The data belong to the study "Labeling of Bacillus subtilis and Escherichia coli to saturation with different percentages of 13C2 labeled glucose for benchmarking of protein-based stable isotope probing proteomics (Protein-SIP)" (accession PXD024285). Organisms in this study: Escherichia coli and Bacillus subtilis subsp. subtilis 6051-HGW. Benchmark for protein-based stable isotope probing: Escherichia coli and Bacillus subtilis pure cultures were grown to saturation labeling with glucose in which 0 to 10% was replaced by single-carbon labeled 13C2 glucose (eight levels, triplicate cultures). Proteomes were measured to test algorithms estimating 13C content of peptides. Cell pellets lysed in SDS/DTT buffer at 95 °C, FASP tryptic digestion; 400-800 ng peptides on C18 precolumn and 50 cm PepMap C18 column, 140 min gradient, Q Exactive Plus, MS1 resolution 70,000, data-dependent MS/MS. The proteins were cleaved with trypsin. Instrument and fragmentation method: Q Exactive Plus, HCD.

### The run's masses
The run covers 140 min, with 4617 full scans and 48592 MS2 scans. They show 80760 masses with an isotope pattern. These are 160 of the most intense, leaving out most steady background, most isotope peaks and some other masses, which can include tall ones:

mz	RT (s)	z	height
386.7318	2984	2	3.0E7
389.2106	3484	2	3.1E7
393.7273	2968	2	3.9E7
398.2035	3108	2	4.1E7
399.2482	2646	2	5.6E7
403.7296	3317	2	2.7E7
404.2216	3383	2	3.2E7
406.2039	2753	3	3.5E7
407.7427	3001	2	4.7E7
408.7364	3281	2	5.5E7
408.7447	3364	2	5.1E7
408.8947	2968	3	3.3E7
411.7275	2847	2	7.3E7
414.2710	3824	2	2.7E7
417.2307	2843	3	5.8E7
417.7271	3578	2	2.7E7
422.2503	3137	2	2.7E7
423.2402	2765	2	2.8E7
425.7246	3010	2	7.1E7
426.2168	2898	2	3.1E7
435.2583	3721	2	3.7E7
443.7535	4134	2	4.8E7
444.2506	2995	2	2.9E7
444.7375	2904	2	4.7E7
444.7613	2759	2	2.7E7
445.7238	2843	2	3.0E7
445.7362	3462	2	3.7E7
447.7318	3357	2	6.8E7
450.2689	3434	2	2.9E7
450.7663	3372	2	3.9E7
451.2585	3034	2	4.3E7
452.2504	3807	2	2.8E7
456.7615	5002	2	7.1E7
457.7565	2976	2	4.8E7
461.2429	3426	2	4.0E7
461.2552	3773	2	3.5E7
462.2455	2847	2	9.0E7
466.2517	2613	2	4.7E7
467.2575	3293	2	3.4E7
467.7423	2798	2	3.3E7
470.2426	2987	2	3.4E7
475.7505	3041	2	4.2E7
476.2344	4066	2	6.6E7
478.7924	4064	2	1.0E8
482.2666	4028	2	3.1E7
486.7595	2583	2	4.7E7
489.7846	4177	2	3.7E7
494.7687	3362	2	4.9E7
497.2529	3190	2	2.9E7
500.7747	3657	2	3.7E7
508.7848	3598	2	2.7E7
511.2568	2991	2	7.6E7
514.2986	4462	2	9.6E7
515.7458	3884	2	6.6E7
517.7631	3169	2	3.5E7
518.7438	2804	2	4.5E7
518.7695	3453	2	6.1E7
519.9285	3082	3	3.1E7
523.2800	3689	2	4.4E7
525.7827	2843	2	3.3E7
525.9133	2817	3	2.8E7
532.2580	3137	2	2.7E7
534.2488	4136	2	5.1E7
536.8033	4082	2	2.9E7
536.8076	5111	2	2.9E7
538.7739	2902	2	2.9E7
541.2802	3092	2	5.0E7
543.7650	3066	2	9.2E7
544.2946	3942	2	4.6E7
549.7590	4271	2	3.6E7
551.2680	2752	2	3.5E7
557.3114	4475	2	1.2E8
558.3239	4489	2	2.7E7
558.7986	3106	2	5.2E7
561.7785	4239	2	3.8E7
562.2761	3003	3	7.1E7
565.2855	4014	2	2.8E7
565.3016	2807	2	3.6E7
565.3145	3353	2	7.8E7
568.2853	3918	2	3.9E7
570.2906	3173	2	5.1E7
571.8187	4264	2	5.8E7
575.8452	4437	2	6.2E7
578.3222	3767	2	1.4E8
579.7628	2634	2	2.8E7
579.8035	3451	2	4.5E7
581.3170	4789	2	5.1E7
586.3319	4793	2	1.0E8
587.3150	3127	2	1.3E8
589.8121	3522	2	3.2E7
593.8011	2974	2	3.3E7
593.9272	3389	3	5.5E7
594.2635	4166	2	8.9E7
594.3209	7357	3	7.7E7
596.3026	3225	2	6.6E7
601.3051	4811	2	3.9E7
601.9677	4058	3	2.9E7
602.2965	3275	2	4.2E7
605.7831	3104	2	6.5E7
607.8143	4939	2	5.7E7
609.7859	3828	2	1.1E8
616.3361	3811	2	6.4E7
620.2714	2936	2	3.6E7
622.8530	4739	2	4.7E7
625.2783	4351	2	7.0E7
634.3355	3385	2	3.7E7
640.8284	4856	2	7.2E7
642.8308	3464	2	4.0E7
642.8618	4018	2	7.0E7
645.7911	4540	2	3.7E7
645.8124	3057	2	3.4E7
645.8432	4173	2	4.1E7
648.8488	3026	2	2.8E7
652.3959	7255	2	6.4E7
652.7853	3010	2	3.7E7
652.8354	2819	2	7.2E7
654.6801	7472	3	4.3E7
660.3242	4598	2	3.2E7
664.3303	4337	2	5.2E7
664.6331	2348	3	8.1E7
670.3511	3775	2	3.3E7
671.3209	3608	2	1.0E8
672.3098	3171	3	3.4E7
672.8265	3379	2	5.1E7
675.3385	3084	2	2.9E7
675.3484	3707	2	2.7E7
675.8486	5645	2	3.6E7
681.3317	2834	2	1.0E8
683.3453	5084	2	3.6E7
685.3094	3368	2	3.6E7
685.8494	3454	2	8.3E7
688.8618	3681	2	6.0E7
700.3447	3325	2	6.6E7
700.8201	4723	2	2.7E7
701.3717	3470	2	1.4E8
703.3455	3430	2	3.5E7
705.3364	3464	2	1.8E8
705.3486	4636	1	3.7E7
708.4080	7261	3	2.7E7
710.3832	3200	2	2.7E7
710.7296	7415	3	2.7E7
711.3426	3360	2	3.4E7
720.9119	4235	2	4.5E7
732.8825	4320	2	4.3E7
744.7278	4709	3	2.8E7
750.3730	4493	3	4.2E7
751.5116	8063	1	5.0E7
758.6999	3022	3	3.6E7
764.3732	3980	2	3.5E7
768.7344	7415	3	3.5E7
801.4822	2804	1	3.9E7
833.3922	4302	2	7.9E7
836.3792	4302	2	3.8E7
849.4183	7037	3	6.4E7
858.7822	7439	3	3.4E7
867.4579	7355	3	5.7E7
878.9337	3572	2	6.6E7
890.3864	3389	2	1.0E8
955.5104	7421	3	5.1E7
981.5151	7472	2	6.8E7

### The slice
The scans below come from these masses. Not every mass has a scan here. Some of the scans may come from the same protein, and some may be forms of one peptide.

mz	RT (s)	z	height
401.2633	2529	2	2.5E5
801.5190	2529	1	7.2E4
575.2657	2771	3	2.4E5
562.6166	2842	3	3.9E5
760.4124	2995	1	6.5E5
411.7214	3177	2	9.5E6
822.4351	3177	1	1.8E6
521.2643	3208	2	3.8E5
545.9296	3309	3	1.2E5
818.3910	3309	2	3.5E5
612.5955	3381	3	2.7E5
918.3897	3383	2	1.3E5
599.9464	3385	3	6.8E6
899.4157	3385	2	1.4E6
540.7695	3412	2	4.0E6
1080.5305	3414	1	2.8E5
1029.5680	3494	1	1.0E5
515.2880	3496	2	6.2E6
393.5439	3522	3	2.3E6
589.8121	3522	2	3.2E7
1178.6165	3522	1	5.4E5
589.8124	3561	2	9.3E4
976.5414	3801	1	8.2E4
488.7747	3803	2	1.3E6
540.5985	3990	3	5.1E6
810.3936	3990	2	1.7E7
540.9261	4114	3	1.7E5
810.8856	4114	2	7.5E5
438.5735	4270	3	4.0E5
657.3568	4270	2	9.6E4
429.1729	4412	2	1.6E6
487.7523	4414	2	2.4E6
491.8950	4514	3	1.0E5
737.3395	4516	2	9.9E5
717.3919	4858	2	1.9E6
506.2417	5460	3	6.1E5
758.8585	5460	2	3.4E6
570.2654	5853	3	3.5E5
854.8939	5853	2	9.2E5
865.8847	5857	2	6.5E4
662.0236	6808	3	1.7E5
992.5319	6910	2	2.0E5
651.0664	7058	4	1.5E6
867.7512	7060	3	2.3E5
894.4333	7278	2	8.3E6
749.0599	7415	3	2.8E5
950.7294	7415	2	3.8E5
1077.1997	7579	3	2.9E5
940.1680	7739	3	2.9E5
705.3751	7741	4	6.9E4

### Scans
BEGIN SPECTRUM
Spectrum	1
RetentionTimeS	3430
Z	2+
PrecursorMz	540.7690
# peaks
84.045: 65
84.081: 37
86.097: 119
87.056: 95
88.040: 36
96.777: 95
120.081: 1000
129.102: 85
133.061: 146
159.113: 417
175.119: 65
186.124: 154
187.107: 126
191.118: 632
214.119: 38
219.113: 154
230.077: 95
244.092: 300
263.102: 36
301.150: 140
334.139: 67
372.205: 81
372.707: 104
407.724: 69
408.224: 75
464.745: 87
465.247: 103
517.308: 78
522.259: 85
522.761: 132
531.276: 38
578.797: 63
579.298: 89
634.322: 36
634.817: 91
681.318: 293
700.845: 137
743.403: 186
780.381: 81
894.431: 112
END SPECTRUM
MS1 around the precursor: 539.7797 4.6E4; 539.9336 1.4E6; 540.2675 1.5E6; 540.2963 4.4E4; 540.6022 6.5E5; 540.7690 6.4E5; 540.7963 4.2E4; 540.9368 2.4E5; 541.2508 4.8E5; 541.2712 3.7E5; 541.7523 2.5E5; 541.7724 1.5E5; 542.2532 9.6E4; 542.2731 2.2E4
Possible identities:
- SVNVGFSGGEK (prob. 90%)
Ion assignments: 681.318: y7 | 780.381: y8 | 894.431: y9 | 187.107: b2 | 301.150: b3 | 129.102: y1-18 | 159.113: a2 | 244.092: internal GGE | 84.045: imm E-18 | 84.081: imm K-17 | 87.056: imm N | 120.081: imm F

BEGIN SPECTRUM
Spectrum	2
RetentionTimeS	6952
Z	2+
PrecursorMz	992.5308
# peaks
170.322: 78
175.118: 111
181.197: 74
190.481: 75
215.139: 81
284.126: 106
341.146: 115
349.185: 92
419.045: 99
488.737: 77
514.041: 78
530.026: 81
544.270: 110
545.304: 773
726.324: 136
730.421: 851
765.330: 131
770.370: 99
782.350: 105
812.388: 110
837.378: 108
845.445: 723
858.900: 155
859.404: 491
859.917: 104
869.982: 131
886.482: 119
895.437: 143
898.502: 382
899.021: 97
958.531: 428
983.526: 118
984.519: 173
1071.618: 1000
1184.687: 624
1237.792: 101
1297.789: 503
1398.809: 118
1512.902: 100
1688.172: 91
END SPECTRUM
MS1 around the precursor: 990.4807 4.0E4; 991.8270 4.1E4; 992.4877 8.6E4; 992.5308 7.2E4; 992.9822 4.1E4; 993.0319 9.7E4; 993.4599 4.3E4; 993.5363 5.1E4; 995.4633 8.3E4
Possible identities:
- GMGPENTLILIDGKPVSSR (prob. 99%)
Ion assignments: 175.118: y1 | 349.185: y3 | 545.304: y5 | 730.421: y7 | 845.445: y8 | 958.531: y9 | 1071.618: y10 | 1184.687: y11 | 1297.789: y12 | 1398.809: y13 | 1512.902: y14 | 869.982: y16^2+ | 898.502: y17^2+ | 782.350: b8-18 | 895.437: b9-18 | 983.526: precursor-18^2+ | 215.139: internal TL | 284.126: internal GPE | 341.146: internal PEN

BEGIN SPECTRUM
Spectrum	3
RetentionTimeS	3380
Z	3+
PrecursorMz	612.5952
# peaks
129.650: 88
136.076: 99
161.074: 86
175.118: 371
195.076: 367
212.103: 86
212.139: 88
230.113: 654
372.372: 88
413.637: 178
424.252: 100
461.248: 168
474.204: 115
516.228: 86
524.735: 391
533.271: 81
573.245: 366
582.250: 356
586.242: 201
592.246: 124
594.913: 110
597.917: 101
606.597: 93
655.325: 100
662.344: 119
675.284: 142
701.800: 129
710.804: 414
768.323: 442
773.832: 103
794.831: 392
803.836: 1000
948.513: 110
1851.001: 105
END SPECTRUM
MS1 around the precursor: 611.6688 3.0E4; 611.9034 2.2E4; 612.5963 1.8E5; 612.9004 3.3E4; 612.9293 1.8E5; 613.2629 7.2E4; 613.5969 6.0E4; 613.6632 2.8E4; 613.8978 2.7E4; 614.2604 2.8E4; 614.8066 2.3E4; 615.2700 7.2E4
Possible identities:
- TQADAWDINQGHQSAR + a calcium ion in place of two protons (+37.947 Da) (site open) (prob. 90%)
Ion assignments: 175.118: y1 | 461.248: y4 | 655.325: y6 | 582.250: y10^2+ | 675.284: y11^2+ | 710.804: y12^2+ | 768.323: y13^2+ | 803.836: y14^2+ | 230.113: b2 | 573.245: y10-18^2+ | 701.800: y12-18^2+ | 794.831: y14-18^2+ | 212.103: b2-18 | 606.597: precursor-18^3+

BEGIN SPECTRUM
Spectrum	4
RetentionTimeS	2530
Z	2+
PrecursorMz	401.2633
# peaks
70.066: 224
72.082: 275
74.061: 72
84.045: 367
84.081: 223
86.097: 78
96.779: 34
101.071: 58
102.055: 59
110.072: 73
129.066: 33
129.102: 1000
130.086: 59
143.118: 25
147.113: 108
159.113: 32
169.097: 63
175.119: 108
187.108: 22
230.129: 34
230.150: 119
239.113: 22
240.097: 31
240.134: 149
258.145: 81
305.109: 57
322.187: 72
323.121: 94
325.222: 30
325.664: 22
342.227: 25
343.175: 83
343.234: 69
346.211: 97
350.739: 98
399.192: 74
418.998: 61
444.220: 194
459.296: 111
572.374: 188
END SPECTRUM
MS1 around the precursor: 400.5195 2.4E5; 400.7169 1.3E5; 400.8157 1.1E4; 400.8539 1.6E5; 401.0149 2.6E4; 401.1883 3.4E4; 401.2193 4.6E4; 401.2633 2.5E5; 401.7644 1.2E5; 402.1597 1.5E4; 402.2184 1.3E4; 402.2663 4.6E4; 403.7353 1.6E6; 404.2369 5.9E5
Possible identities:
- TKLLAQK (prob. 99%)
Ion assignments: 147.113: y1 | 346.211: y3 | 459.296: y4 | 572.374: y5 | 350.739: y6^2+ | 230.150: b2 | 343.234: b3 | 129.102: y1-18 | 130.086: y1-17 | 258.145: y2-17 | 342.227: y6-17^2+ | 325.222: b3-18 | 74.061: a1 | 84.045: imm Q-17 | 84.081: imm K-17 | 86.097: imm L/I | 101.071: imm Q

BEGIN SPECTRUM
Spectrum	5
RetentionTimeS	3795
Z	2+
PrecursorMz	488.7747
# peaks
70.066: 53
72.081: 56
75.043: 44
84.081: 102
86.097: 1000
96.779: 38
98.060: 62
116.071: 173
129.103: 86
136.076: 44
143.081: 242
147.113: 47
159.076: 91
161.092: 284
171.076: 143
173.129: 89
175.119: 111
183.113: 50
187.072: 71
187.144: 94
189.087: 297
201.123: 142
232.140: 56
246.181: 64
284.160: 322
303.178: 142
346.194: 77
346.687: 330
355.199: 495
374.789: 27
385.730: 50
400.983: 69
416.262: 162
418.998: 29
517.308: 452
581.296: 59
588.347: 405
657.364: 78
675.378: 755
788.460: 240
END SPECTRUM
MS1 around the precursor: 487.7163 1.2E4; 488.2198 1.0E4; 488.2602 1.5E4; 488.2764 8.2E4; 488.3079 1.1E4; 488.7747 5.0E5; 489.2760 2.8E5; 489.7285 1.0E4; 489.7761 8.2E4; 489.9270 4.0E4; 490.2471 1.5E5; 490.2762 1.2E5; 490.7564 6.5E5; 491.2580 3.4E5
Possible identities:
- STLSATLAGR (prob. 99%)
Ion assignments: 175.119: y1 | 232.140: y2 | 303.178: y3 | 416.262: y4 | 517.308: y5 | 588.347: y6 | 675.378: y7 | 788.460: y8 | 189.087: b2 | 657.364: y7-18 | 385.730: y8-18^2+ | 171.076: b2-18 | 284.160: b3-18 | 161.092: a2 | 159.076: internal SA | 173.129: internal LS-28 | 183.113: internal LS-18 | 201.123: internal LS | 86.097: imm L/I

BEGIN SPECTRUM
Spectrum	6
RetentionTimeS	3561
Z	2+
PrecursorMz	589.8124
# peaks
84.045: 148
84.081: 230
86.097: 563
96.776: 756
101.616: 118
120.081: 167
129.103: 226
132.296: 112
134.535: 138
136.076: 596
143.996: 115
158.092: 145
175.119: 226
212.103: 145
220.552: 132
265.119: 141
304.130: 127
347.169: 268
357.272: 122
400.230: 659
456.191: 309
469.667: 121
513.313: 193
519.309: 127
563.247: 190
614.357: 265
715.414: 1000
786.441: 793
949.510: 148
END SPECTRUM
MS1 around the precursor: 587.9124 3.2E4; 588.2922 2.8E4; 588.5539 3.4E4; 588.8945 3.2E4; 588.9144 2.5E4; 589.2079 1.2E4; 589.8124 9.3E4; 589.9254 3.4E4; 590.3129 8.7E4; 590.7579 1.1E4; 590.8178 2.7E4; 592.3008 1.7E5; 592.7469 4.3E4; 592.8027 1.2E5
Possible identities:
- AGTYATTLPAGR (prob. 99%)
Ion assignments: 175.119: y1 | 400.230: y4 | 513.313: y5 | 614.357: y6 | 715.414: y7 | 786.441: y8 | 949.510: y9 | 158.092: y1-17 | 212.103: b3-18 | 265.119: internal TY | 86.097: imm L/I | 136.076: imm Y

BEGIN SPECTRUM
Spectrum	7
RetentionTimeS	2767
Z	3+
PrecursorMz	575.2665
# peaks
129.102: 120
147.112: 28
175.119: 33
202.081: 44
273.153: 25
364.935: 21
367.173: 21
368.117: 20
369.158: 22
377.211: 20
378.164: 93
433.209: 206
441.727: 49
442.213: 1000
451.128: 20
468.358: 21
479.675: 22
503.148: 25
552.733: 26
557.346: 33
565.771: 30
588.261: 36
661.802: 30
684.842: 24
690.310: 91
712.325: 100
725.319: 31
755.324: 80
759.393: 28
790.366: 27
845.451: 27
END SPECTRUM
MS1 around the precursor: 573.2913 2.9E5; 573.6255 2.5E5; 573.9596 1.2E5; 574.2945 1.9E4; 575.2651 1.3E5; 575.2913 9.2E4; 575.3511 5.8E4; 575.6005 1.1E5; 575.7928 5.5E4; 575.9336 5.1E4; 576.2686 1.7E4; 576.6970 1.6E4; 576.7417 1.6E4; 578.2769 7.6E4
Possible identities:
- SGGVTFAARPQDHSQK with a calcium ion in place of two protons (+37.947 Da) (unlocalised) (prob. 40%)
Ion assignments: 147.112: y1 | 588.261: y10^2+ | 661.802: y11^2+ | 712.325: y12^2+ | 790.366: y14^2+ | 202.081: b3 | 725.319: b14^2+ | 129.102: y1-18

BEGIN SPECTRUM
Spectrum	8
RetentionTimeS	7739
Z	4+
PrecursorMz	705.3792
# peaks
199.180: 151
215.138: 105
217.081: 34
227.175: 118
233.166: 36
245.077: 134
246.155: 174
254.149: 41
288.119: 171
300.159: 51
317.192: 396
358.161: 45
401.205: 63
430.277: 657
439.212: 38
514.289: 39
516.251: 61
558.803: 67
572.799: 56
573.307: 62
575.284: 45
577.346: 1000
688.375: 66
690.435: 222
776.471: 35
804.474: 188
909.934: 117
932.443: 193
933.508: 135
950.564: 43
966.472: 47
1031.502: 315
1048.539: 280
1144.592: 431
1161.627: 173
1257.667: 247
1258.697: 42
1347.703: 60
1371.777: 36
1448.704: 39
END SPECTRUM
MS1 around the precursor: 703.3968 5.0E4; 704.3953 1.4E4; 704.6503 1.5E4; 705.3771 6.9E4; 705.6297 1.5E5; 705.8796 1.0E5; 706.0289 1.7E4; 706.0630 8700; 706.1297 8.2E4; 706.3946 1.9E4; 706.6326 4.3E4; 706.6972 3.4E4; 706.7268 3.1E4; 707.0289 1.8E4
Possible identities:
- LKDM(+15.99)ALEDVLIITGELDENLFLAAR (prob. 99%)
Ion assignments: 246.155: y2 | 317.192: y3 | 430.277: y4 | 577.346: y5 | 690.435: y6 | 804.474: y7 | 933.508: y8 | 1048.539: y9 | 1161.627: y10 | 1347.703: y12 | 575.284: b5 | 688.375: b6 | 932.443: b8 | 1031.502: b9 | 516.251: b9^2+ | 1144.592: b10 | 572.799: b10^2+ | 1257.667: b11 | 199.180: internal LI-28 | 215.138: internal IT | 217.081: internal ED-28 | 227.175: internal LI | 245.077: internal ED | 288.119: internal TGE | 358.161: internal LED | 401.205: internal ITGE

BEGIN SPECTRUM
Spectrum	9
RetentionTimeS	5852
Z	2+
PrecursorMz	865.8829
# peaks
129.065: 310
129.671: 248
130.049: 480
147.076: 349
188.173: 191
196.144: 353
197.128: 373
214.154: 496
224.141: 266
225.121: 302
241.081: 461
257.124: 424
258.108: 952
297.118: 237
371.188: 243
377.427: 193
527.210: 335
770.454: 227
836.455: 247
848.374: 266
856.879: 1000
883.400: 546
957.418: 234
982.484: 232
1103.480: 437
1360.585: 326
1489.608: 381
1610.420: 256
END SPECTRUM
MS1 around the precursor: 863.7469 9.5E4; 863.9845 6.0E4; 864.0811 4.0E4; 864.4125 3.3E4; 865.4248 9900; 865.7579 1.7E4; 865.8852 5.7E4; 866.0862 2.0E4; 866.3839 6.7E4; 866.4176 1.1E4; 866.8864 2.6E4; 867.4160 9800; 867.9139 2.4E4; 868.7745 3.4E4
Possible identities:
- QLEEQGYGWLTEQQ + a sodium ion in place of a proton (+21.982 Da) (site open) (prob. 40%)
Ion assignments: 147.076: y1 | 527.210: y4 | 883.400: y7 | 1103.480: y9 | 1360.585: y11 | 1489.608: y12 | 371.188: b3 | 848.374: b7 | 129.065: y1-18 | 130.049: y1-17 | 257.124: y2-18 | 258.108: y2-17 | 224.141: b2-18 | 225.121: b2-17 | 214.154: a2 | 856.879: precursor-18^2+

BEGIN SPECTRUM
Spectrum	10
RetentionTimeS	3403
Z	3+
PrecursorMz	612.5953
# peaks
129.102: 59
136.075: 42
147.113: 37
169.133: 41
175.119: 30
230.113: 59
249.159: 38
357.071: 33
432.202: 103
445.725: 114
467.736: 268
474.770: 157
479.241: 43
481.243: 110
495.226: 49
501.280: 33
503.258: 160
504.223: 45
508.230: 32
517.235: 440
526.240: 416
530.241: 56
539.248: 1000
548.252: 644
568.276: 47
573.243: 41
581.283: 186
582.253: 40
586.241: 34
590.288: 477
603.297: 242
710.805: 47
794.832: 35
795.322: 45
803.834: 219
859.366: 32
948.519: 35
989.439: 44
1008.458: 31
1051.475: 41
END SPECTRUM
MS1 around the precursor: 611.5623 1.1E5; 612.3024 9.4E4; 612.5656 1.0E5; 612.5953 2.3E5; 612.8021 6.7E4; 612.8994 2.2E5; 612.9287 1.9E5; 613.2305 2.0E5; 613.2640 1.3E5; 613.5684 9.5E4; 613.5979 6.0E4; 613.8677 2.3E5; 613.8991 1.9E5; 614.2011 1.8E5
Possible identities:
- TQADAWDINQGHQSAR, carrying a calcium ion in place of two protons (+37.947 Da) at an undetermined site (prob. 40%)
Ion assignments: 175.119: y1 | 710.805: y12^2+ | 803.834: y14^2+ | 230.113: b2 | 581.283: y5-17 | 573.243: y10-18^2+ | 794.832: y14-18^2+ | 795.322: y14-17^2+

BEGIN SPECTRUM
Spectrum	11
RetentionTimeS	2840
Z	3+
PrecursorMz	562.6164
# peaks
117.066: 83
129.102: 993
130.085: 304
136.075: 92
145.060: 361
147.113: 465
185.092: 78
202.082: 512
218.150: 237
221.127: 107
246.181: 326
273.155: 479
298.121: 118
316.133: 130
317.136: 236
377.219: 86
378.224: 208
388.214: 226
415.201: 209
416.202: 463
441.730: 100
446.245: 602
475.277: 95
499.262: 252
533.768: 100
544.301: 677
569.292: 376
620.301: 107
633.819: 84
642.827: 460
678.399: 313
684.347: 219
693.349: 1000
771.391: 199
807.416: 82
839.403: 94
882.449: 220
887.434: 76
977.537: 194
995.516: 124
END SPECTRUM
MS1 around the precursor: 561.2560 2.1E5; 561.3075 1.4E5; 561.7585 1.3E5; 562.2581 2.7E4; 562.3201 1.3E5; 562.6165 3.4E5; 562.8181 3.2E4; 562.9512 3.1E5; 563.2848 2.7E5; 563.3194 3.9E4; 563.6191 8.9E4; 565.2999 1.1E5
Possible identities:
- SGGVTFAARPQDHSQK (prob. 99%)
Ion assignments: 147.113: y1 | 499.262: y4 | 839.403: y7 | 995.516: y8 | 533.768: y9^2+ | 569.292: y10^2+ | 642.827: y11^2+ | 693.349: y12^2+ | 771.391: y14^2+ | 145.060: b2 | 202.082: b3 | 620.301: b7 | 129.102: y1-18 | 130.085: y1-17 | 633.819: y11-18^2+ | 684.347: y12-18^2+ | 117.066: a2

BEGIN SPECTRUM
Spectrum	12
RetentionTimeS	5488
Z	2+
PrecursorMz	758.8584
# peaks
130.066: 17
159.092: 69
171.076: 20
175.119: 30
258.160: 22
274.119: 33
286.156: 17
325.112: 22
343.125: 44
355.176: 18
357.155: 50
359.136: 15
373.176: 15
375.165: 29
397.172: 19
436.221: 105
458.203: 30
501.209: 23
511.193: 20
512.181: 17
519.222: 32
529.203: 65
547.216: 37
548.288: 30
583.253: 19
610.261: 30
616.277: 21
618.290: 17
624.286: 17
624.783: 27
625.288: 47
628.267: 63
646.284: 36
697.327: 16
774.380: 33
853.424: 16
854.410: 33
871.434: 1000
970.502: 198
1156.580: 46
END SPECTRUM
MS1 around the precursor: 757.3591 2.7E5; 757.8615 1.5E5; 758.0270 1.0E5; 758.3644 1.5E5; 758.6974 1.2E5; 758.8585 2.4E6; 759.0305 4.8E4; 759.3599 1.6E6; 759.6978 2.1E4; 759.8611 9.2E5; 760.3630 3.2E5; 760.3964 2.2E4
Possible identities:
- GDTSWVPPEMIER (prob. 99%)
Ion assignments: 175.119: y1 | 548.288: y4 | 774.380: y6 | 871.434: y7 | 436.221: y7^2+ | 970.502: y8 | 1156.580: y9 | 547.216: b5 | 646.284: b6 | 853.424: y7-18 | 854.410: y7-17 | 343.125: b4-18 | 529.203: b5-18 | 628.267: b6-18 | 519.222: a5 | 618.290: a6 | 258.160: internal WV-28 | 274.119: internal SW | 286.156: internal WV | 357.155: internal TSW-18 | 375.165: internal TSW | 697.327: internal PPEMIE | 159.092: imm W

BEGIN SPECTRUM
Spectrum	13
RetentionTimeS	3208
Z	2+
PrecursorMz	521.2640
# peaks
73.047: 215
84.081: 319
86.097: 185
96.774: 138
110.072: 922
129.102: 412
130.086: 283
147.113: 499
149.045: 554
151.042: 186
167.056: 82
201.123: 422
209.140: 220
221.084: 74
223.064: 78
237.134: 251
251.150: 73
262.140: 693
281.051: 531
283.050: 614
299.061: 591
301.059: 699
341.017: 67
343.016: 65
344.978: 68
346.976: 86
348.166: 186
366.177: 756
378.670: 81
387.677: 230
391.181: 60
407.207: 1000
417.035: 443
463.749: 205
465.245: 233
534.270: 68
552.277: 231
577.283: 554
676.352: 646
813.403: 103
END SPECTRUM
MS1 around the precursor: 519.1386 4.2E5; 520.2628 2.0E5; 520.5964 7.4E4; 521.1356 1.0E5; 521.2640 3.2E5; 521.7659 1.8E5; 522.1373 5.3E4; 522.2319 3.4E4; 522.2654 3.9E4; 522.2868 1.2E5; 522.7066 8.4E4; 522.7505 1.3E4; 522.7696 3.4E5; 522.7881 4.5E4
Possible identities:
- DLHVSVEDK (prob. 99%)
Ion assignments: 147.113: y1 | 262.140: y2 | 391.181: y3 | 577.283: y5 | 676.352: y6 | 813.403: y7 | 407.207: y7^2+ | 463.749: y8^2+ | 366.177: b3 | 465.245: b4 | 552.277: b5 | 129.102: y1-18 | 130.086: y1-17 | 348.166: b3-18 | 534.270: b5-18 | 201.123: a2 | 209.140: internal HV-28 | 237.134: internal HV | 251.150: internal LH | 84.081: imm K-17 | 86.097: imm L/I | 110.072: imm H

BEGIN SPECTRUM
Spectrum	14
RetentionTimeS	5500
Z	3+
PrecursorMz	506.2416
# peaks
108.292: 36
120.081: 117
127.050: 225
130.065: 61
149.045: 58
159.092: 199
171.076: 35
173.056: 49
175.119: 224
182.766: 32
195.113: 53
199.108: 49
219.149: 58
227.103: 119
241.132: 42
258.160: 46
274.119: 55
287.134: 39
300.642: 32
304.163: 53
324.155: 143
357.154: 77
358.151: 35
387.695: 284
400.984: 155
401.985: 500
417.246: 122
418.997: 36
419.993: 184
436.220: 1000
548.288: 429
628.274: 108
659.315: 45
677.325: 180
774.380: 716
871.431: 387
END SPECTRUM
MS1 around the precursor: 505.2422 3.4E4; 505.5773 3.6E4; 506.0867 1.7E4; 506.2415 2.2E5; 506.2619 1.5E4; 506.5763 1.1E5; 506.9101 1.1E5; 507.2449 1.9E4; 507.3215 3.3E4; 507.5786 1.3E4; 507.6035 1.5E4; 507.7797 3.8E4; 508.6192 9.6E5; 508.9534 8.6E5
The same neutral mass as scan 12, at another charge and at about the same time. The peaks in common include scan 12's y1, y4, y6, y7 and y7^2+.
Possible identities:
- GDTSWVPPEMIER (prob. 99%)
Ion assignments: 175.119: y1 | 304.163: y2 | 417.246: y3 | 548.288: y4 | 677.325: y5 | 774.380: y6 | 387.695: y6^2+ | 871.431: y7 | 436.220: y7^2+ | 173.056: b2 | 287.134: y2-17 | 659.315: y5-18 | 628.274: b6-18 | 195.113: internal PP | 199.108: internal PE-28 | 227.103: internal PE | 274.119: internal SW | 324.155: internal PPE | 159.092: imm W

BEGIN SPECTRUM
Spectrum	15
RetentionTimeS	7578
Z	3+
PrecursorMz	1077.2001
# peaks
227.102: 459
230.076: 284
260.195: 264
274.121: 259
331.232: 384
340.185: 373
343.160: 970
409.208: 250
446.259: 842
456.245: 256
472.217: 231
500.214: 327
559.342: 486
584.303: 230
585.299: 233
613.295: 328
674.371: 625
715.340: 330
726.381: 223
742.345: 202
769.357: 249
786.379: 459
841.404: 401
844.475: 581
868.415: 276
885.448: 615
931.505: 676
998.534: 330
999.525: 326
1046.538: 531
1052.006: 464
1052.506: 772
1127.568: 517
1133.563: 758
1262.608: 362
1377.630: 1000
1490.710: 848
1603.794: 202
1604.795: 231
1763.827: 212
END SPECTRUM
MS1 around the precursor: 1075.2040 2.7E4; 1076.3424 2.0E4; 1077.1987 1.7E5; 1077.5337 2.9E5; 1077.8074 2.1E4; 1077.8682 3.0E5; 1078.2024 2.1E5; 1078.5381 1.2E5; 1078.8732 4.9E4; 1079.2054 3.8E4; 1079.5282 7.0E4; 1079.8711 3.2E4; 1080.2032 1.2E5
Possible identities:
- NDILQMAVLEPELC(+57.02)ILDESDSGLDIDALK (prob. 99%)
Ion assignments: 260.195: y2 | 331.232: y3 | 446.259: y4 | 559.342: y5 | 674.371: y6 | 844.475: y8 | 931.505: y9 | 1046.538: y10 | 1133.563: y11 | 1262.608: y12 | 1377.630: y13 | 1490.710: y14 | 1603.794: y15 | 1763.827: y16 | 1052.006: y19^2+ | 230.076: b2 | 343.160: b3 | 456.245: b4 | 584.303: b5 | 715.340: b6 | 786.379: b7 | 885.448: b8 | 998.534: b9 | 1127.568: b10 | 769.357: b7-17 | 868.415: b8-17 | 227.102: internal EP | 274.121: internal LC(+57.02) | 340.185: internal LEP | 500.214: internal PELC(+57.02) | 613.295: internal PELC(+57.02)I | 726.381: internal PELC(+57.02)IL | 1052.506: y19^2+ isotope | 1604.795: y15 isotope

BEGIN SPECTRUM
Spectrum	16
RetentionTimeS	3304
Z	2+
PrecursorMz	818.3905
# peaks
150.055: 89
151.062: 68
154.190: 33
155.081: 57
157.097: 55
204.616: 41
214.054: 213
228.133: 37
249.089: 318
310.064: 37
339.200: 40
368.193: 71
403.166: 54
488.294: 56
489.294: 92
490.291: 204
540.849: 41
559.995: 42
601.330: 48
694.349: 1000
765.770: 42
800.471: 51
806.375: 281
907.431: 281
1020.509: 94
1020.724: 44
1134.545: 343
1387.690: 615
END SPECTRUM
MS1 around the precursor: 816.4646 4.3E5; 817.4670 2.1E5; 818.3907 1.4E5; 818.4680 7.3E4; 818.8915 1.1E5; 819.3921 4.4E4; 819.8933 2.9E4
Possible identities:
- TM(+15.99)PGVNLTGNSTSGQR (prob. 90%)
Ion assignments: 806.375: y8 | 907.431: y9 | 1020.509: y10 | 1134.545: y11 | 1387.690: y14 | 694.349: y14^2+ | 249.089: b2 | 403.166: b4 | 155.081: internal PG | 157.097: internal GV | 228.133: internal NL | 368.193: internal PGVN

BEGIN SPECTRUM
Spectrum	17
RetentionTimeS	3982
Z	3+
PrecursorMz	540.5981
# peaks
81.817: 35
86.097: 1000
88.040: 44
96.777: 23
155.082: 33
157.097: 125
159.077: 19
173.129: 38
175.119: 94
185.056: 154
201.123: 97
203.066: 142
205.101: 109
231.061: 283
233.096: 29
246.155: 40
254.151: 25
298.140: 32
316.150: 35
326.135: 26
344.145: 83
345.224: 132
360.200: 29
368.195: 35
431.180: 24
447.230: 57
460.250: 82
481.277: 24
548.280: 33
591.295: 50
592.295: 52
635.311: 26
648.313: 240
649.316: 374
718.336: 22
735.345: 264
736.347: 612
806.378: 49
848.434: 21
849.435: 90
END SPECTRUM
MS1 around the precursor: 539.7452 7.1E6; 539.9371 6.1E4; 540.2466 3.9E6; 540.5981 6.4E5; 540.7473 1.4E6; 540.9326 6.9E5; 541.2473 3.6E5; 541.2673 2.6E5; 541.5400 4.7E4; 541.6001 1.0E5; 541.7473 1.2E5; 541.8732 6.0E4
Possible identities:
- TMPGVNLTGNSTSGQR (prob. 90%)
Ion assignments: 175.119: y1 | 360.200: y3 | 447.230: y4 | 548.280: y5 | 635.311: y6 | 806.378: y8 | 233.096: b2 | 205.101: a2 | 254.151: internal PGV | 368.195: internal PGVN | 481.277: internal PGVNL | 86.097: imm L/I
Likely interfering peptide: DDLSGMDVAR (2+), giving 231.061: b2 | 246.155: y2 | 344.145: b3 | 345.224: y3 | 431.180: b4 | 460.250: y4 | 591.295: y5 | 648.313: y6 | 735.345: y7 | 848.434: y8

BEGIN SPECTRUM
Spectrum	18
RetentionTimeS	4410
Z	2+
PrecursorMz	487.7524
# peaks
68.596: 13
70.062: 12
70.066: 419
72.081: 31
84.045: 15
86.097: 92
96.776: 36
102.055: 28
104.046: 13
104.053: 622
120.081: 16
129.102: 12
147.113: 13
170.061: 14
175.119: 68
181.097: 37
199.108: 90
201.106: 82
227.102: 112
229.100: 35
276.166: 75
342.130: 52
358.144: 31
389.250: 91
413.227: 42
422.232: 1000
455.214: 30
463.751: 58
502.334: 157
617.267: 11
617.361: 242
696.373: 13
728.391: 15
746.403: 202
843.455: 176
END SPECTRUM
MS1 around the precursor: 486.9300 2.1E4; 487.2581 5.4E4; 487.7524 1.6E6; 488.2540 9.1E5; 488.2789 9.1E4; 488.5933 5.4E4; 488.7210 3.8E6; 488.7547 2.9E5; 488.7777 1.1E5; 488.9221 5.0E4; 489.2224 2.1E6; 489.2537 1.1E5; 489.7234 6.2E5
Possible identities:
- MPEDLLTR (prob. 99%)
Ion assignments: 175.119: y1 | 276.166: y2 | 389.250: y3 | 502.334: y4 | 617.361: y5 | 746.403: y6 | 843.455: y7 | 422.232: y7^2+ | 229.100: b2 | 358.144: b3 | 728.391: y6-18 | 413.227: y7-18^2+ | 201.106: a2 | 199.108: internal PE-28 | 227.102: internal PE | 342.130: internal PED | 455.214: internal PEDL | 70.066: imm P | 84.045: imm E-18 | 86.097: imm L/I | 102.055: imm E | 104.053: imm M

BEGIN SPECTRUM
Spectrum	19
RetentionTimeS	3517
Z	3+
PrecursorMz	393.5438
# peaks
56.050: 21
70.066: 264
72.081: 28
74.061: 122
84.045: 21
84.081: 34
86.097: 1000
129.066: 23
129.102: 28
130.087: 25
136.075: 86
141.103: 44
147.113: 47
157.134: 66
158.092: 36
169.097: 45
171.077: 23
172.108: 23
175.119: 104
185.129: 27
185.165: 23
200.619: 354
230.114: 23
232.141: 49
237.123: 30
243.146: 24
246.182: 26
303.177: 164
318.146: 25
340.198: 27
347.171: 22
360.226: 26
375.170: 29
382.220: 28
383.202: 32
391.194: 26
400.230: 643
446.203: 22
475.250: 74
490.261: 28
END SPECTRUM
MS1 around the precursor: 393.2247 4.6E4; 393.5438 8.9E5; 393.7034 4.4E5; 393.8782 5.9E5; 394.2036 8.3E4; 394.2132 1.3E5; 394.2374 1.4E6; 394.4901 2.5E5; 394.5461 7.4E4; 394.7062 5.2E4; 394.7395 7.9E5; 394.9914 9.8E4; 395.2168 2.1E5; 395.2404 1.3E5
Possible identities:
- AGTYATTLPAGR (prob. 99%)
Ion assignments: 175.119: y1 | 232.141: y2 | 303.177: y3 | 400.230: y4 | 200.619: y4^2+ | 129.066: b2 | 230.114: b3 | 158.092: y1-17 | 382.220: y4-18 | 383.202: y4-17 | 375.170: b4-18 | 446.203: b5-18 | 141.103: internal PA-28 | 169.097: internal PA | 70.066: imm P | 74.061: imm T | 86.097: imm L/I | 136.075: imm Y

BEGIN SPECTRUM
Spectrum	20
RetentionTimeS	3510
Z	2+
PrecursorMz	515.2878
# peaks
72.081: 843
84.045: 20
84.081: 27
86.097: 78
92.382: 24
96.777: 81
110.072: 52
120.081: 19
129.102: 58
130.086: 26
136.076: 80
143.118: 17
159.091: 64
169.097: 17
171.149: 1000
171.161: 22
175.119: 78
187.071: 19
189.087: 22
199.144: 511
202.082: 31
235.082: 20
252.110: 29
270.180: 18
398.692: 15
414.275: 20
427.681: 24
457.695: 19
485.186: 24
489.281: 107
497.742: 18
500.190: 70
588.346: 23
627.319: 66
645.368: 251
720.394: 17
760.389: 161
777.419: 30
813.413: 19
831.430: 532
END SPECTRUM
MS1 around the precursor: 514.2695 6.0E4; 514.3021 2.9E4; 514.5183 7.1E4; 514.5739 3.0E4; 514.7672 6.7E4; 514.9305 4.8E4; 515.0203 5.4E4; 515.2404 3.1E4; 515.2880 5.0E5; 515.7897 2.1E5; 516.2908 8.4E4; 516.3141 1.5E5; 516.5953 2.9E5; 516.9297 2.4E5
Possible identities:
- VVADGVNSLR (prob. 99%)
Ion assignments: 175.119: y1 | 489.281: y4 | 588.346: y5 | 645.368: y6 | 760.389: y7 | 831.430: y8 | 199.144: b2 | 270.180: b3 | 813.413: y8-18 | 171.149: a2 | 187.071: internal AD | 202.082: internal NS | 72.081: imm V | 86.097: imm L/I

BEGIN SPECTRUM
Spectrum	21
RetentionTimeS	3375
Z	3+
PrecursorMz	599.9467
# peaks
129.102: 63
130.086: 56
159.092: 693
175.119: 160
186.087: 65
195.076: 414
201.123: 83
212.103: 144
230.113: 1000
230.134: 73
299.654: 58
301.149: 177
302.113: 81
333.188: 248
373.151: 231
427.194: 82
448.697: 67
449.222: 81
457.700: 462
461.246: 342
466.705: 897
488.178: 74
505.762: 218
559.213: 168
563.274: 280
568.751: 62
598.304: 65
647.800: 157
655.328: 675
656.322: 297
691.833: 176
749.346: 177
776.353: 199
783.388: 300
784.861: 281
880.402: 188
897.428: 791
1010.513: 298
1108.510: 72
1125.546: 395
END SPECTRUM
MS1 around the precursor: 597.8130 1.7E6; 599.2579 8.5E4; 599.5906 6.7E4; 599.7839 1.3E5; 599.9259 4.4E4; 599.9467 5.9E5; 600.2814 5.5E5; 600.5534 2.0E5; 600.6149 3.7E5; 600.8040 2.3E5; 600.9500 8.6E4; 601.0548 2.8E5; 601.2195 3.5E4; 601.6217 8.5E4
Against scan 3, this peptide measures about 37.95 Da lighter. Shared peaks include that scan's b2, y1, y4 and y6. Moved by the same mass, divided by the ion's charge: that scan's y10^2+ to 563.274, y11^2+ to 656.322, y12^2+ to 691.833, y13^2+ to 749.346, y14^2+ to 784.861.
Possible identities:
- TQADAWDINQGHQSAR (prob. 99%)
Ion assignments: 175.119: y1 | 333.188: y3 | 461.246: y4 | 598.304: y5 | 299.654: y5^2+ | 655.328: y6 | 783.388: y7 | 897.428: y8 | 449.222: y8^2+ | 1010.513: y9 | 505.762: y9^2+ | 1125.546: y10 | 563.274: y10^2+ | 656.322: y11^2+ | 691.833: y12^2+ | 749.346: y13^2+ | 784.861: y14^2+ | 230.113: b2 | 301.149: b3 | 880.402: y8-17 | 1108.510: y10-17 | 647.800: y11-17^2+ | 776.353: y14-17^2+ | 212.103: b2-18 | 186.087: internal QG | 302.113: internal WD | 373.151: internal DAW | 488.178: internal DAWD | 159.092: imm W

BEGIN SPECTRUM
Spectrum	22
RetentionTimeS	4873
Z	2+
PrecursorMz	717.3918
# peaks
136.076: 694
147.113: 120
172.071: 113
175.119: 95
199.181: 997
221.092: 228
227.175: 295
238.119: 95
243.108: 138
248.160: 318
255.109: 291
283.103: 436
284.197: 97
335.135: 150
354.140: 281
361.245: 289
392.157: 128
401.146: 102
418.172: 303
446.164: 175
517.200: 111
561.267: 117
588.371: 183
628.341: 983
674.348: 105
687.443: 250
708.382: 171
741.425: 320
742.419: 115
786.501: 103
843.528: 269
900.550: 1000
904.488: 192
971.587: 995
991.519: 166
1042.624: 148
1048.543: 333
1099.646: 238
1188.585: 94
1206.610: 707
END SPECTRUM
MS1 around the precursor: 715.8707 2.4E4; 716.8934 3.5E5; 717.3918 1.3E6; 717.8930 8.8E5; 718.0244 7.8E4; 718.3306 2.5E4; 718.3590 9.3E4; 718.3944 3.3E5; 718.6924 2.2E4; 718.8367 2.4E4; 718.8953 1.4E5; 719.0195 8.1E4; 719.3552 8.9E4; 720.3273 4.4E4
Possible identities:
- YGNGAAGGVVNIITK (prob. 99%)
Ion assignments: 147.113: y1 | 248.160: y2 | 361.245: y3 | 588.371: y5 | 687.443: y6 | 786.501: y7 | 843.528: y8 | 900.550: y9 | 971.587: y10 | 1042.624: y11 | 1099.646: y12 | 221.092: b2 | 335.135: b3 | 392.157: b4 | 446.164: b5-17 | 517.200: b6-17 | 708.382: precursor-18^2+ | 172.071: internal GN | 243.108: internal NGA | 136.076: imm Y
Likely interfering peptide: IIGTGSYLPEQVR (2+), giving 175.119: y1 | 227.175: b2 | 284.197: b3 | 628.341: y5 | 741.425: y6 | 904.488: y7 | 991.519: y8 | 1048.543: y9 | 1206.610: y11

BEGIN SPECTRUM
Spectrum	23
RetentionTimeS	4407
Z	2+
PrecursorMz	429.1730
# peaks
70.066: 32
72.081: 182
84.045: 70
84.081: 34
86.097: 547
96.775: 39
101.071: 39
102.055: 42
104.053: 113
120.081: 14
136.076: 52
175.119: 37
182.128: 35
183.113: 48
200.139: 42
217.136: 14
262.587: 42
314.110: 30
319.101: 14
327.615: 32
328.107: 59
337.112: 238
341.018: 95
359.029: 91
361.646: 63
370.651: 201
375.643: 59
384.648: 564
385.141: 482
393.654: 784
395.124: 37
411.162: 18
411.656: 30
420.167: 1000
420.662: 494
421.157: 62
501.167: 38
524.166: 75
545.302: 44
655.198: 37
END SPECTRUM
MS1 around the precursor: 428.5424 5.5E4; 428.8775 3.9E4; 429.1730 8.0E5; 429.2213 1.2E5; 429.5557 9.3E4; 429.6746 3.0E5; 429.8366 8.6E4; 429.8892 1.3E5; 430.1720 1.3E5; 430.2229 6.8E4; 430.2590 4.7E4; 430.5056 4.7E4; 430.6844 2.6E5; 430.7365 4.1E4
Possible identities: none found

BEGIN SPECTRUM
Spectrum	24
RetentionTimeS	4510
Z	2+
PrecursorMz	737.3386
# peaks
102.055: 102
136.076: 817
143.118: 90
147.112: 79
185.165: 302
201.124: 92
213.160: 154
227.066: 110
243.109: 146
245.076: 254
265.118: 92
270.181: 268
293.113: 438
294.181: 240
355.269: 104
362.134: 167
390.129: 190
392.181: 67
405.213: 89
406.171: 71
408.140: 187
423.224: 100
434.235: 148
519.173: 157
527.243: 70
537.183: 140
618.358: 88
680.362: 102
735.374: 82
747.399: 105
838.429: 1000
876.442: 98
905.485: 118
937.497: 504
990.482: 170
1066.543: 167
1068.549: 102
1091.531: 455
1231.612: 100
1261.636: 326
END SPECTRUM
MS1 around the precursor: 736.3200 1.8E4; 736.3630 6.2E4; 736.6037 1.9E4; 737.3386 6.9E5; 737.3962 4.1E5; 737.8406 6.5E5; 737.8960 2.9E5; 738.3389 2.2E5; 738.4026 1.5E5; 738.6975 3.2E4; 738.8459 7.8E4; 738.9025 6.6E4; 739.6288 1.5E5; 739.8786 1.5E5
Possible identities:
- EDYEVTGGTVEFK (prob. 99%)
Ion assignments: 147.112: y1 | 294.181: y2 | 423.224: y3 | 680.362: y6 | 838.429: y8 | 937.497: y9 | 1066.543: y10 | 245.076: b2 | 408.140: b3 | 537.183: b4 | 405.213: y3-18 | 227.066: b2-18 | 390.129: b3-18 | 519.173: b4-18 | 102.055: a1 | 201.124: internal VT | 265.118: internal YE-28 | 293.113: internal YE | 392.181: internal YEV | 136.076: imm Y
Likely interfering peptide: VIGITNEEAISTAR (2+), giving 213.160: b2 | 270.181: b3 | 434.235: y4 | 618.358: y6 | 747.399: y7 | 876.442: y8 | 990.482: y9 | 1091.531: y10 | 1261.636: y12

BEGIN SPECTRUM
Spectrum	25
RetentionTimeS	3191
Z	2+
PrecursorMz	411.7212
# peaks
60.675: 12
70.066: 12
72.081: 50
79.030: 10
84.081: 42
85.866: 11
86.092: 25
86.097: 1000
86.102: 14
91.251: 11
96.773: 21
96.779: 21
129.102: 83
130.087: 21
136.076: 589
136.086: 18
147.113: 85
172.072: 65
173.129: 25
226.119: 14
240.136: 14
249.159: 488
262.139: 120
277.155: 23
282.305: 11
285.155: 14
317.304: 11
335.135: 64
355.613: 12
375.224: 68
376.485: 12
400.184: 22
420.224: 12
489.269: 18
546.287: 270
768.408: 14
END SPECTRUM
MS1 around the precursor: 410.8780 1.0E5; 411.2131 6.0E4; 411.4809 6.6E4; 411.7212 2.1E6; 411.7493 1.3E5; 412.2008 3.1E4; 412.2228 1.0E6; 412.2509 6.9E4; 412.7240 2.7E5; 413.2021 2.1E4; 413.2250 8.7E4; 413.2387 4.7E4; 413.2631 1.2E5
Possible identities:
- LYGNLDK (prob. 99%)
Ion assignments: 147.113: y1 | 262.139: y2 | 375.224: y3 | 489.269: y4 | 546.287: y5 | 277.155: b2 | 129.102: y1-18 | 130.087: y1-17 | 249.159: a2 | 172.072: internal GN | 285.155: internal GNL | 335.135: internal YGN | 400.184: internal GNLD | 84.081: imm K-17 | 86.097: imm L/I | 136.076: imm Y

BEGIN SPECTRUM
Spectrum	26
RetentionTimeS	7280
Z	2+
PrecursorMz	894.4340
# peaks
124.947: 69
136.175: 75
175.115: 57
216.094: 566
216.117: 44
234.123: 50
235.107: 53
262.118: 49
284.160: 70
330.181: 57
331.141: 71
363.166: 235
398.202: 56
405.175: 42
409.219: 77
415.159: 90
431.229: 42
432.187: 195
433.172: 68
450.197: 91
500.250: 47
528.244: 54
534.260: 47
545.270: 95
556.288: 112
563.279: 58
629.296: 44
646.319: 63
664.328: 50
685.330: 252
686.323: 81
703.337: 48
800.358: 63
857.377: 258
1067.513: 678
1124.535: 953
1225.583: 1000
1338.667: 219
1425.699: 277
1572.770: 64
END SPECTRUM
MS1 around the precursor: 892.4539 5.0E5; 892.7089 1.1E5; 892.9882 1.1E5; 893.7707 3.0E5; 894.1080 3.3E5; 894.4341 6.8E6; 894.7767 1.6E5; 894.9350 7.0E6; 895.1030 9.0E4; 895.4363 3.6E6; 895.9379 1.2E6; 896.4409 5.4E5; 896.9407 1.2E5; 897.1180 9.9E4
Possible identities:
- TNFSLTGPLGDEFSFR (prob. 99%)
Ion assignments: 409.219: y3 | 556.288: y4 | 685.330: y5 | 800.358: y6 | 857.377: y7 | 1067.513: y9 | 534.260: y9^2+ | 1124.535: y10 | 1225.583: y11 | 1338.667: y12 | 1425.699: y13 | 1572.770: y14 | 363.166: b3 | 450.197: b4 | 563.279: b5 | 664.328: b6 | 432.187: b4-18 | 433.172: b4-17 | 545.270: b5-18 | 646.319: b6-18 | 703.337: b7-18 | 234.123: internal NF-28 | 235.107: internal FS | 262.118: internal NF

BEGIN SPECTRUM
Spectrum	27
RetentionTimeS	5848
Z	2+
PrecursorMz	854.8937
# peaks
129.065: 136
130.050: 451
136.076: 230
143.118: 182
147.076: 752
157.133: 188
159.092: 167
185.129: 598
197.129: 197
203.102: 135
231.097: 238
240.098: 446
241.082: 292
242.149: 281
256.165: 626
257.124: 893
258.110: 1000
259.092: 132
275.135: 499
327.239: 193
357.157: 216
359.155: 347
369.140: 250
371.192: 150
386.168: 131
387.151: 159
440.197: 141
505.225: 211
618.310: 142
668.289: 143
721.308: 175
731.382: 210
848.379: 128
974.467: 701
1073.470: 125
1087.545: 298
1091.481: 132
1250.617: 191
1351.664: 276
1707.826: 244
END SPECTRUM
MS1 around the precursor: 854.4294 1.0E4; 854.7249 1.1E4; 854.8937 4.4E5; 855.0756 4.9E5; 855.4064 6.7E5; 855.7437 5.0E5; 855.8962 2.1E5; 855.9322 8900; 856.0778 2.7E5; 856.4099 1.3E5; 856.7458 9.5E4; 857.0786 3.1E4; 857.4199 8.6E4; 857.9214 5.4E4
Possible identities:
- QLEEQGYGWLTEQQ (prob. 99%)
Ion assignments: 147.076: y1 | 275.135: y2 | 505.225: y4 | 618.310: y5 | 242.149: b2 | 371.192: b3 | 848.379: b7 | 1091.481: b9 | 129.065: y1-18 | 130.050: y1-17 | 257.124: y2-18 | 258.110: y2-17 | 386.168: y3-18 | 387.151: y3-17 | 668.289: b6-17 | 1073.470: b9-18 | 359.155: internal TEQ | 136.076: imm Y | 159.092: imm W
Likely interfering peptide: IAAVAEDGEPC(+57.02)VTYIGADGAGHYVK (3+), giving 185.129: b2 | 256.165: b3 | 731.382: y7 | 974.467: y10 | 1250.617: y12 | 1351.664: y13 | 1707.826: y16

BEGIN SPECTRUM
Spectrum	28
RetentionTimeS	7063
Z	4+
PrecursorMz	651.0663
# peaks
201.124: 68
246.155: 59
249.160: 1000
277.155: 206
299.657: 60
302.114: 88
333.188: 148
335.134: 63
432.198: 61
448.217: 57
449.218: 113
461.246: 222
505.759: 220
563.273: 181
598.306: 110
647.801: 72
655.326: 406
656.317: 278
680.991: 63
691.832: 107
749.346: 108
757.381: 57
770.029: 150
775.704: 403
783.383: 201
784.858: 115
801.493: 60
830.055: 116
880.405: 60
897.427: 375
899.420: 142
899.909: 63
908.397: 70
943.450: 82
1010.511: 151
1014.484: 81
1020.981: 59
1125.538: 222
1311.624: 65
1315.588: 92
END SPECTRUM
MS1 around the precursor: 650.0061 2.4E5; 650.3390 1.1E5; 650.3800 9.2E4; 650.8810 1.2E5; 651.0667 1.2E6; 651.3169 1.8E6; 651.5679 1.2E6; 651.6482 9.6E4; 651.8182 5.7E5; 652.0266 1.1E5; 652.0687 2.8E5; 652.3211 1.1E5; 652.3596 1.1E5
Against scan 21, the neutral mass is about 803.42 Da heavier. Recurring here: scan 21's y9, y9^2+, y10, y10^2+, y11^2+, y12^2+, y13^2+ and y14^2+.
Possible identities:
- LYGNLDKTQADAWDINQGHQSAR (prob. 99%)
Ion assignments: 246.155: y2 | 333.188: y3 | 461.246: y4 | 598.306: y5 | 299.657: y5^2+ | 655.326: y6 | 783.383: y7 | 897.427: y8 | 449.218: y8^2+ | 1010.511: y9 | 505.759: y9^2+ | 1125.538: y10 | 563.273: y10^2+ | 1311.624: y11 | 656.317: y11^2+ | 691.832: y12^2+ | 749.346: y13^2+ | 784.858: y14^2+ | 899.420: y16^2+ | 1020.981: y18^2+ | 680.991: y18^3+ | 775.704: y21^3+ | 830.055: y22^3+ | 277.155: b2 | 448.217: b4 | 880.405: y8-17 | 647.801: y11-17^2+ | 249.160: a2 | 302.114: internal WD | 335.134: internal YGN

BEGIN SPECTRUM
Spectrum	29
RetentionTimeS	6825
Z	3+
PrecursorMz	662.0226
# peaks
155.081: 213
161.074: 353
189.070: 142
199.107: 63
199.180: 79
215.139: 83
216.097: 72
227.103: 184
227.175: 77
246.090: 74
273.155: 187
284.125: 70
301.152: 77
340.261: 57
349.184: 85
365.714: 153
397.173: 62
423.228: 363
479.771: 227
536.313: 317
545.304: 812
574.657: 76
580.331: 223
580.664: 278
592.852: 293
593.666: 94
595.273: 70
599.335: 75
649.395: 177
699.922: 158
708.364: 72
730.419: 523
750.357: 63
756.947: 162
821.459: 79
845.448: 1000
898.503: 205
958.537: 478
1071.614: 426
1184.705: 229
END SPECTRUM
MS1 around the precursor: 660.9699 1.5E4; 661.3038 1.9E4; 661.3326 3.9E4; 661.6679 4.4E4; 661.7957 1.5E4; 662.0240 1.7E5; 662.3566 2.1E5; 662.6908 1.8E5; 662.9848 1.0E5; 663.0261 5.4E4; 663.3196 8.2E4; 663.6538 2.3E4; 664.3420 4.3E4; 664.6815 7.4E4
Same neutral mass as scan 2, in a different charge state, but 2 min earlier. The peaks in common include scan 2's y3, y5, y7, y8, y9, y10, y11 and y17^2+.
Possible identities:
- GMGPENTLILIDGKPVSSR (prob. 99%)
Ion assignments: 349.184: y3 | 545.304: y5 | 273.155: y5^2+ | 730.419: y7 | 365.714: y7^2+ | 845.448: y8 | 423.228: y8^2+ | 958.537: y9 | 479.771: y9^2+ | 1071.614: y10 | 536.313: y10^2+ | 1184.705: y11 | 592.852: y11^2+ | 649.395: y12^2+ | 699.922: y13^2+ | 756.947: y14^2+ | 821.459: y15^2+ | 580.331: y16^3+ | 898.503: y17^2+ | 599.335: y17^3+ | 189.070: b2 | 246.090: b3 | 161.074: a2 | 155.081: internal GP | 199.107: internal PE-28 | 199.180: internal LI-28 | 215.139: internal TL | 216.097: internal NT | 227.103: internal PE | 227.175: internal LI | 284.125: internal GPE | 301.152: internal DGK | 340.261: internal LIL | 580.664: y16^3+ isotope

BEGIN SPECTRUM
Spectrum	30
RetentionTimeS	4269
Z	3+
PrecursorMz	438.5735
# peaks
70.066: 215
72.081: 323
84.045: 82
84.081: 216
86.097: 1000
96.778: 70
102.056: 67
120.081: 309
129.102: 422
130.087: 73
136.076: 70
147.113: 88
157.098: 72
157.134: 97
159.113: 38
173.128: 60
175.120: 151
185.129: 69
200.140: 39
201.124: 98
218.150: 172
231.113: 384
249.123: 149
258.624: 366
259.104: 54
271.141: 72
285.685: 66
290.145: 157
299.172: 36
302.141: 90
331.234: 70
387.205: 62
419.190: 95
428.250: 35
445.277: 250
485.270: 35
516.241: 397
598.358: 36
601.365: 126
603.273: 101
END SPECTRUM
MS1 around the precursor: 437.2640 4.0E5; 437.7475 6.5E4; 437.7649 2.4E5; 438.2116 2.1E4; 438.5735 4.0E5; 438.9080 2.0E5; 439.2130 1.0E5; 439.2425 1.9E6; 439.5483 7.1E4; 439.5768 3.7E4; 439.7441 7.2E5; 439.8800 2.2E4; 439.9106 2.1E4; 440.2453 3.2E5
Possible identities:
- GKDLLALSPEDR (prob. 99%)
Ion assignments: 175.120: y1 | 290.145: y2 | 419.190: y3 | 516.241: y4 | 258.624: y4^2+ | 603.273: y5 | 302.141: y5^2+ | 598.358: b6 | 157.134: internal LA-28 | 173.128: internal LS-28 | 185.129: internal LA | 201.124: internal LS | 70.066: imm P | 84.045: imm E-18 | 84.081: imm K-17 | 86.097: imm L/I | 102.056: imm E

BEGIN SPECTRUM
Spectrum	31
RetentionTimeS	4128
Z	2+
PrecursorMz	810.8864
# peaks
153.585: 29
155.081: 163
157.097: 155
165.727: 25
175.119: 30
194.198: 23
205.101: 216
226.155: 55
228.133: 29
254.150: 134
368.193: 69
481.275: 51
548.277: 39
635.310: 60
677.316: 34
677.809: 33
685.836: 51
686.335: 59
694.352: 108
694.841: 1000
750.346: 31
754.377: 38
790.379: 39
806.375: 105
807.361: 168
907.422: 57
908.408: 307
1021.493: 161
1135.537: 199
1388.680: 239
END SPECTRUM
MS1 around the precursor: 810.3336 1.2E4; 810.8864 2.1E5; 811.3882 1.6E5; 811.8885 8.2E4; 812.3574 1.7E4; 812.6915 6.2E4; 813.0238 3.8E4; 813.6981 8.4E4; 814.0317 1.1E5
Against scan 17, the neutral mass is about 0.99 Da heavier. Recurring here: scan 17's y1, y5 and y6. Shifted by that mass: that scan's y8 to 807.361.
Possible identities:
- TMPGVNLTGN(+0.98)STSGQR (prob. 98%)
Ion assignments: 175.119: y1 | 548.277: y5 | 635.310: y6 | 750.346: y7 | 807.361: y8 | 908.408: y9 | 1021.493: y10 | 1135.537: y11 | 1388.680: y14 | 694.841: y14^2+ | 685.836: y14-18^2+ | 686.335: y14-17^2+ | 205.101: a2 | 155.081: internal PG | 157.097: internal GV | 228.133: internal NL | 254.150: internal PGV | 368.193: internal PGVN | 481.275: internal PGVNL

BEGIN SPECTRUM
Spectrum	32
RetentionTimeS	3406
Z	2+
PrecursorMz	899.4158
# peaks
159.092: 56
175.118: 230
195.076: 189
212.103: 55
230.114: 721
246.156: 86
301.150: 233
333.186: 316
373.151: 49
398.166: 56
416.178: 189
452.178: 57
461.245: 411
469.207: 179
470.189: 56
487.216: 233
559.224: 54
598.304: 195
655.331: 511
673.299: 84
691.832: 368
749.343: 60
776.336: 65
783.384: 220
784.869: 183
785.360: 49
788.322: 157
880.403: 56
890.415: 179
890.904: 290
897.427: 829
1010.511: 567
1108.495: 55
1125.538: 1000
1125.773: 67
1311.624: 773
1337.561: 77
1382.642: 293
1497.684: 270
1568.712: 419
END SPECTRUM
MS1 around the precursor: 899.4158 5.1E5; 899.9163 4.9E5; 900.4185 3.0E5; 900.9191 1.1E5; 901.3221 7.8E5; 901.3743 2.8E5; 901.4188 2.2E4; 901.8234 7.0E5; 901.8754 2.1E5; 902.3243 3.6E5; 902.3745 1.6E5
The same neutral mass as scan 21, in a different charge state. The peaks in common include that scan's y6, y7, y8, y9, y10, y12^2+, y13^2+ and y14^2+.
Possible identities:
- TQADAWDINQGHQSAR (prob. 99%)
Ion assignments: 175.118: y1 | 246.156: y2 | 333.186: y3 | 461.245: y4 | 598.304: y5 | 655.331: y6 | 783.384: y7 | 897.427: y8 | 1010.511: y9 | 1125.538: y10 | 1311.624: y11 | 1382.642: y12 | 691.832: y12^2+ | 1497.684: y13 | 749.343: y13^2+ | 1568.712: y14 | 784.869: y14^2+ | 230.114: b2 | 301.150: b3 | 416.178: b4 | 487.216: b5 | 673.299: b6 | 788.322: b7 | 1337.561: b12 | 880.403: y8-17 | 1108.495: y10-17 | 776.336: y14-17^2+ | 212.103: b2-18 | 398.166: b4-18 | 469.207: b5-18 | 470.189: b5-17 | 890.415: precursor-18^2+ | 890.904: precursor-17^2+ | 373.151: internal DAW | 159.092: imm W

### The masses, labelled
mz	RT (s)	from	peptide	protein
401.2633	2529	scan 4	TKLLAQK	rplD
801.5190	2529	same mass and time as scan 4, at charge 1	TKLLAQK	rplD
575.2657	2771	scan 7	SGGVTFAARPQDHSQK with a calcium ion in place of two protons (+37.947 Da); the site is not settled (only a guess)	rplD, if the peptide is right
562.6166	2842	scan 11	SGGVTFAARPQDHSQK	rplD
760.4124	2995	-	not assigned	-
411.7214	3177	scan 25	LYGNLDK	fepA
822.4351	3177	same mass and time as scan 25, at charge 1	LYGNLDK	fepA
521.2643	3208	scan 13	DLHVSVEDK	sufC
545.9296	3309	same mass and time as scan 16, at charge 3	TM(+15.99)PGVNLTGNSTSGQR	fepA
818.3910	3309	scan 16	TM(+15.99)PGVNLTGNSTSGQR	fepA
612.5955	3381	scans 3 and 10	TQADAWDINQGHQSAR with a calcium ion in place of two protons (+37.947 Da); the site is not settled	fepA
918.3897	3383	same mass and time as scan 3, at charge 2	TQADAWDINQGHQSAR + a calcium ion in place of two protons (+37.947 Da) (site open)	fepA
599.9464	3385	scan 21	TQADAWDINQGHQSAR	fepA
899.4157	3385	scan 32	TQADAWDINQGHQSAR	fepA
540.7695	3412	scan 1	SVNVGFSGGEK	sufC
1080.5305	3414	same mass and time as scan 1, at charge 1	SVNVGFSGGEK	sufC
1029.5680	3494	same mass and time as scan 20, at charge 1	VVADGVNSLR	sufC
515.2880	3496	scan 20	VVADGVNSLR	sufC
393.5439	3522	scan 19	AGTYATTLPAGR	fepA
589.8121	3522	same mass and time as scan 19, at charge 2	AGTYATTLPAGR	fepA
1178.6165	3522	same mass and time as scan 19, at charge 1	AGTYATTLPAGR	fepA
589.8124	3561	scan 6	AGTYATTLPAGR	fepA
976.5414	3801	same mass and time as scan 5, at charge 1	STLSATLAGR	sufC
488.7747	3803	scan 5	STLSATLAGR	sufC
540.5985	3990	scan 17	TMPGVNLTGNSTSGQR	fepA
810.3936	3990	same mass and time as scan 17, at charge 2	TMPGVNLTGNSTSGQR	fepA
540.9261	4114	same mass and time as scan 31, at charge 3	TMPGVNLTGN(+0.98)STSGQR	fepA
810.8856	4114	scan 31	TMPGVNLTGN(+0.98)STSGQR	fepA
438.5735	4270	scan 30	GKDLLALSPEDR	sufC
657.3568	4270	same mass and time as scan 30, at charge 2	GKDLLALSPEDR	sufC
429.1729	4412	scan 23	not assigned	-
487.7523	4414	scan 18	MPEDLLTR	sufC
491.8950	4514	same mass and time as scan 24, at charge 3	EDYEVTGGTVEFK	sufC
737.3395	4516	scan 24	EDYEVTGGTVEFK	sufC
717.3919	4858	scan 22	YGNGAAGGVVNIITK	fepA
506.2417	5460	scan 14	GDTSWVPPEMIER	fepA
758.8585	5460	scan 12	GDTSWVPPEMIER	fepA
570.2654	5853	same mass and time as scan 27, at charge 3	QLEEQGYGWLTEQQ	sufC
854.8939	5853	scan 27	QLEEQGYGWLTEQQ	sufC
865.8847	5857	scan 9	QLEEQGYGWLTEQQ + a sodium ion in place of a proton (+21.982 Da) (site open) (only a guess)	sufC, if the peptide is right
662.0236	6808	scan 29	GMGPENTLILIDGKPVSSR	fepA
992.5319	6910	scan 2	GMGPENTLILIDGKPVSSR	fepA
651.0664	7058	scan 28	LYGNLDKTQADAWDINQGHQSAR	fepA
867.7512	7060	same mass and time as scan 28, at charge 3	LYGNLDKTQADAWDINQGHQSAR	fepA
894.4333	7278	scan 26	TNFSLTGPLGDEFSFR	fepA
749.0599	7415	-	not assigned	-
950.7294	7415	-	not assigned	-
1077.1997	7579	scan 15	NDILQMAVLEPELC(+57.02)ILDESDSGLDIDALK	sufC
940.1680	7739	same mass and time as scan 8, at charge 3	LKDM(+15.99)ALEDVLIITGELDENLFLAAR	rplD
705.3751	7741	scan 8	LKDM(+15.99)ALEDVLIITGELDENLFLAAR	rplD

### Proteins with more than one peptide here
- Scans 1, 5, 13, 15, 18, 20, 24, 27 and 30: 9 peptides of Probable ATP-dependent transporter SufC (sufC, P77499). These scans cover residues 6-14, 41-75, 133-151, 154-192 and 235-248 of its 248 residues. Scan 9 may belong here too.
- Scans 2, 3, 6, 12, 14, 16, 17, 19, 21, 22, 25, 26, 28, 29, 31 and 32: 9 peptides of Ferrienterobactin receptor (fepA, P05825). These scans cover residues 73-88, 98-116, 131-143, 155-169 and 197-247 of its 746 residues. Scan 10 may belong here too.
- Scans 4, 8 and 11: 3 peptides of Large ribosomal subunit protein uL4 (rplD, P60725). These scans cover residues 80-95 and 131-162 of its 201 residues. Scan 7 may belong here too.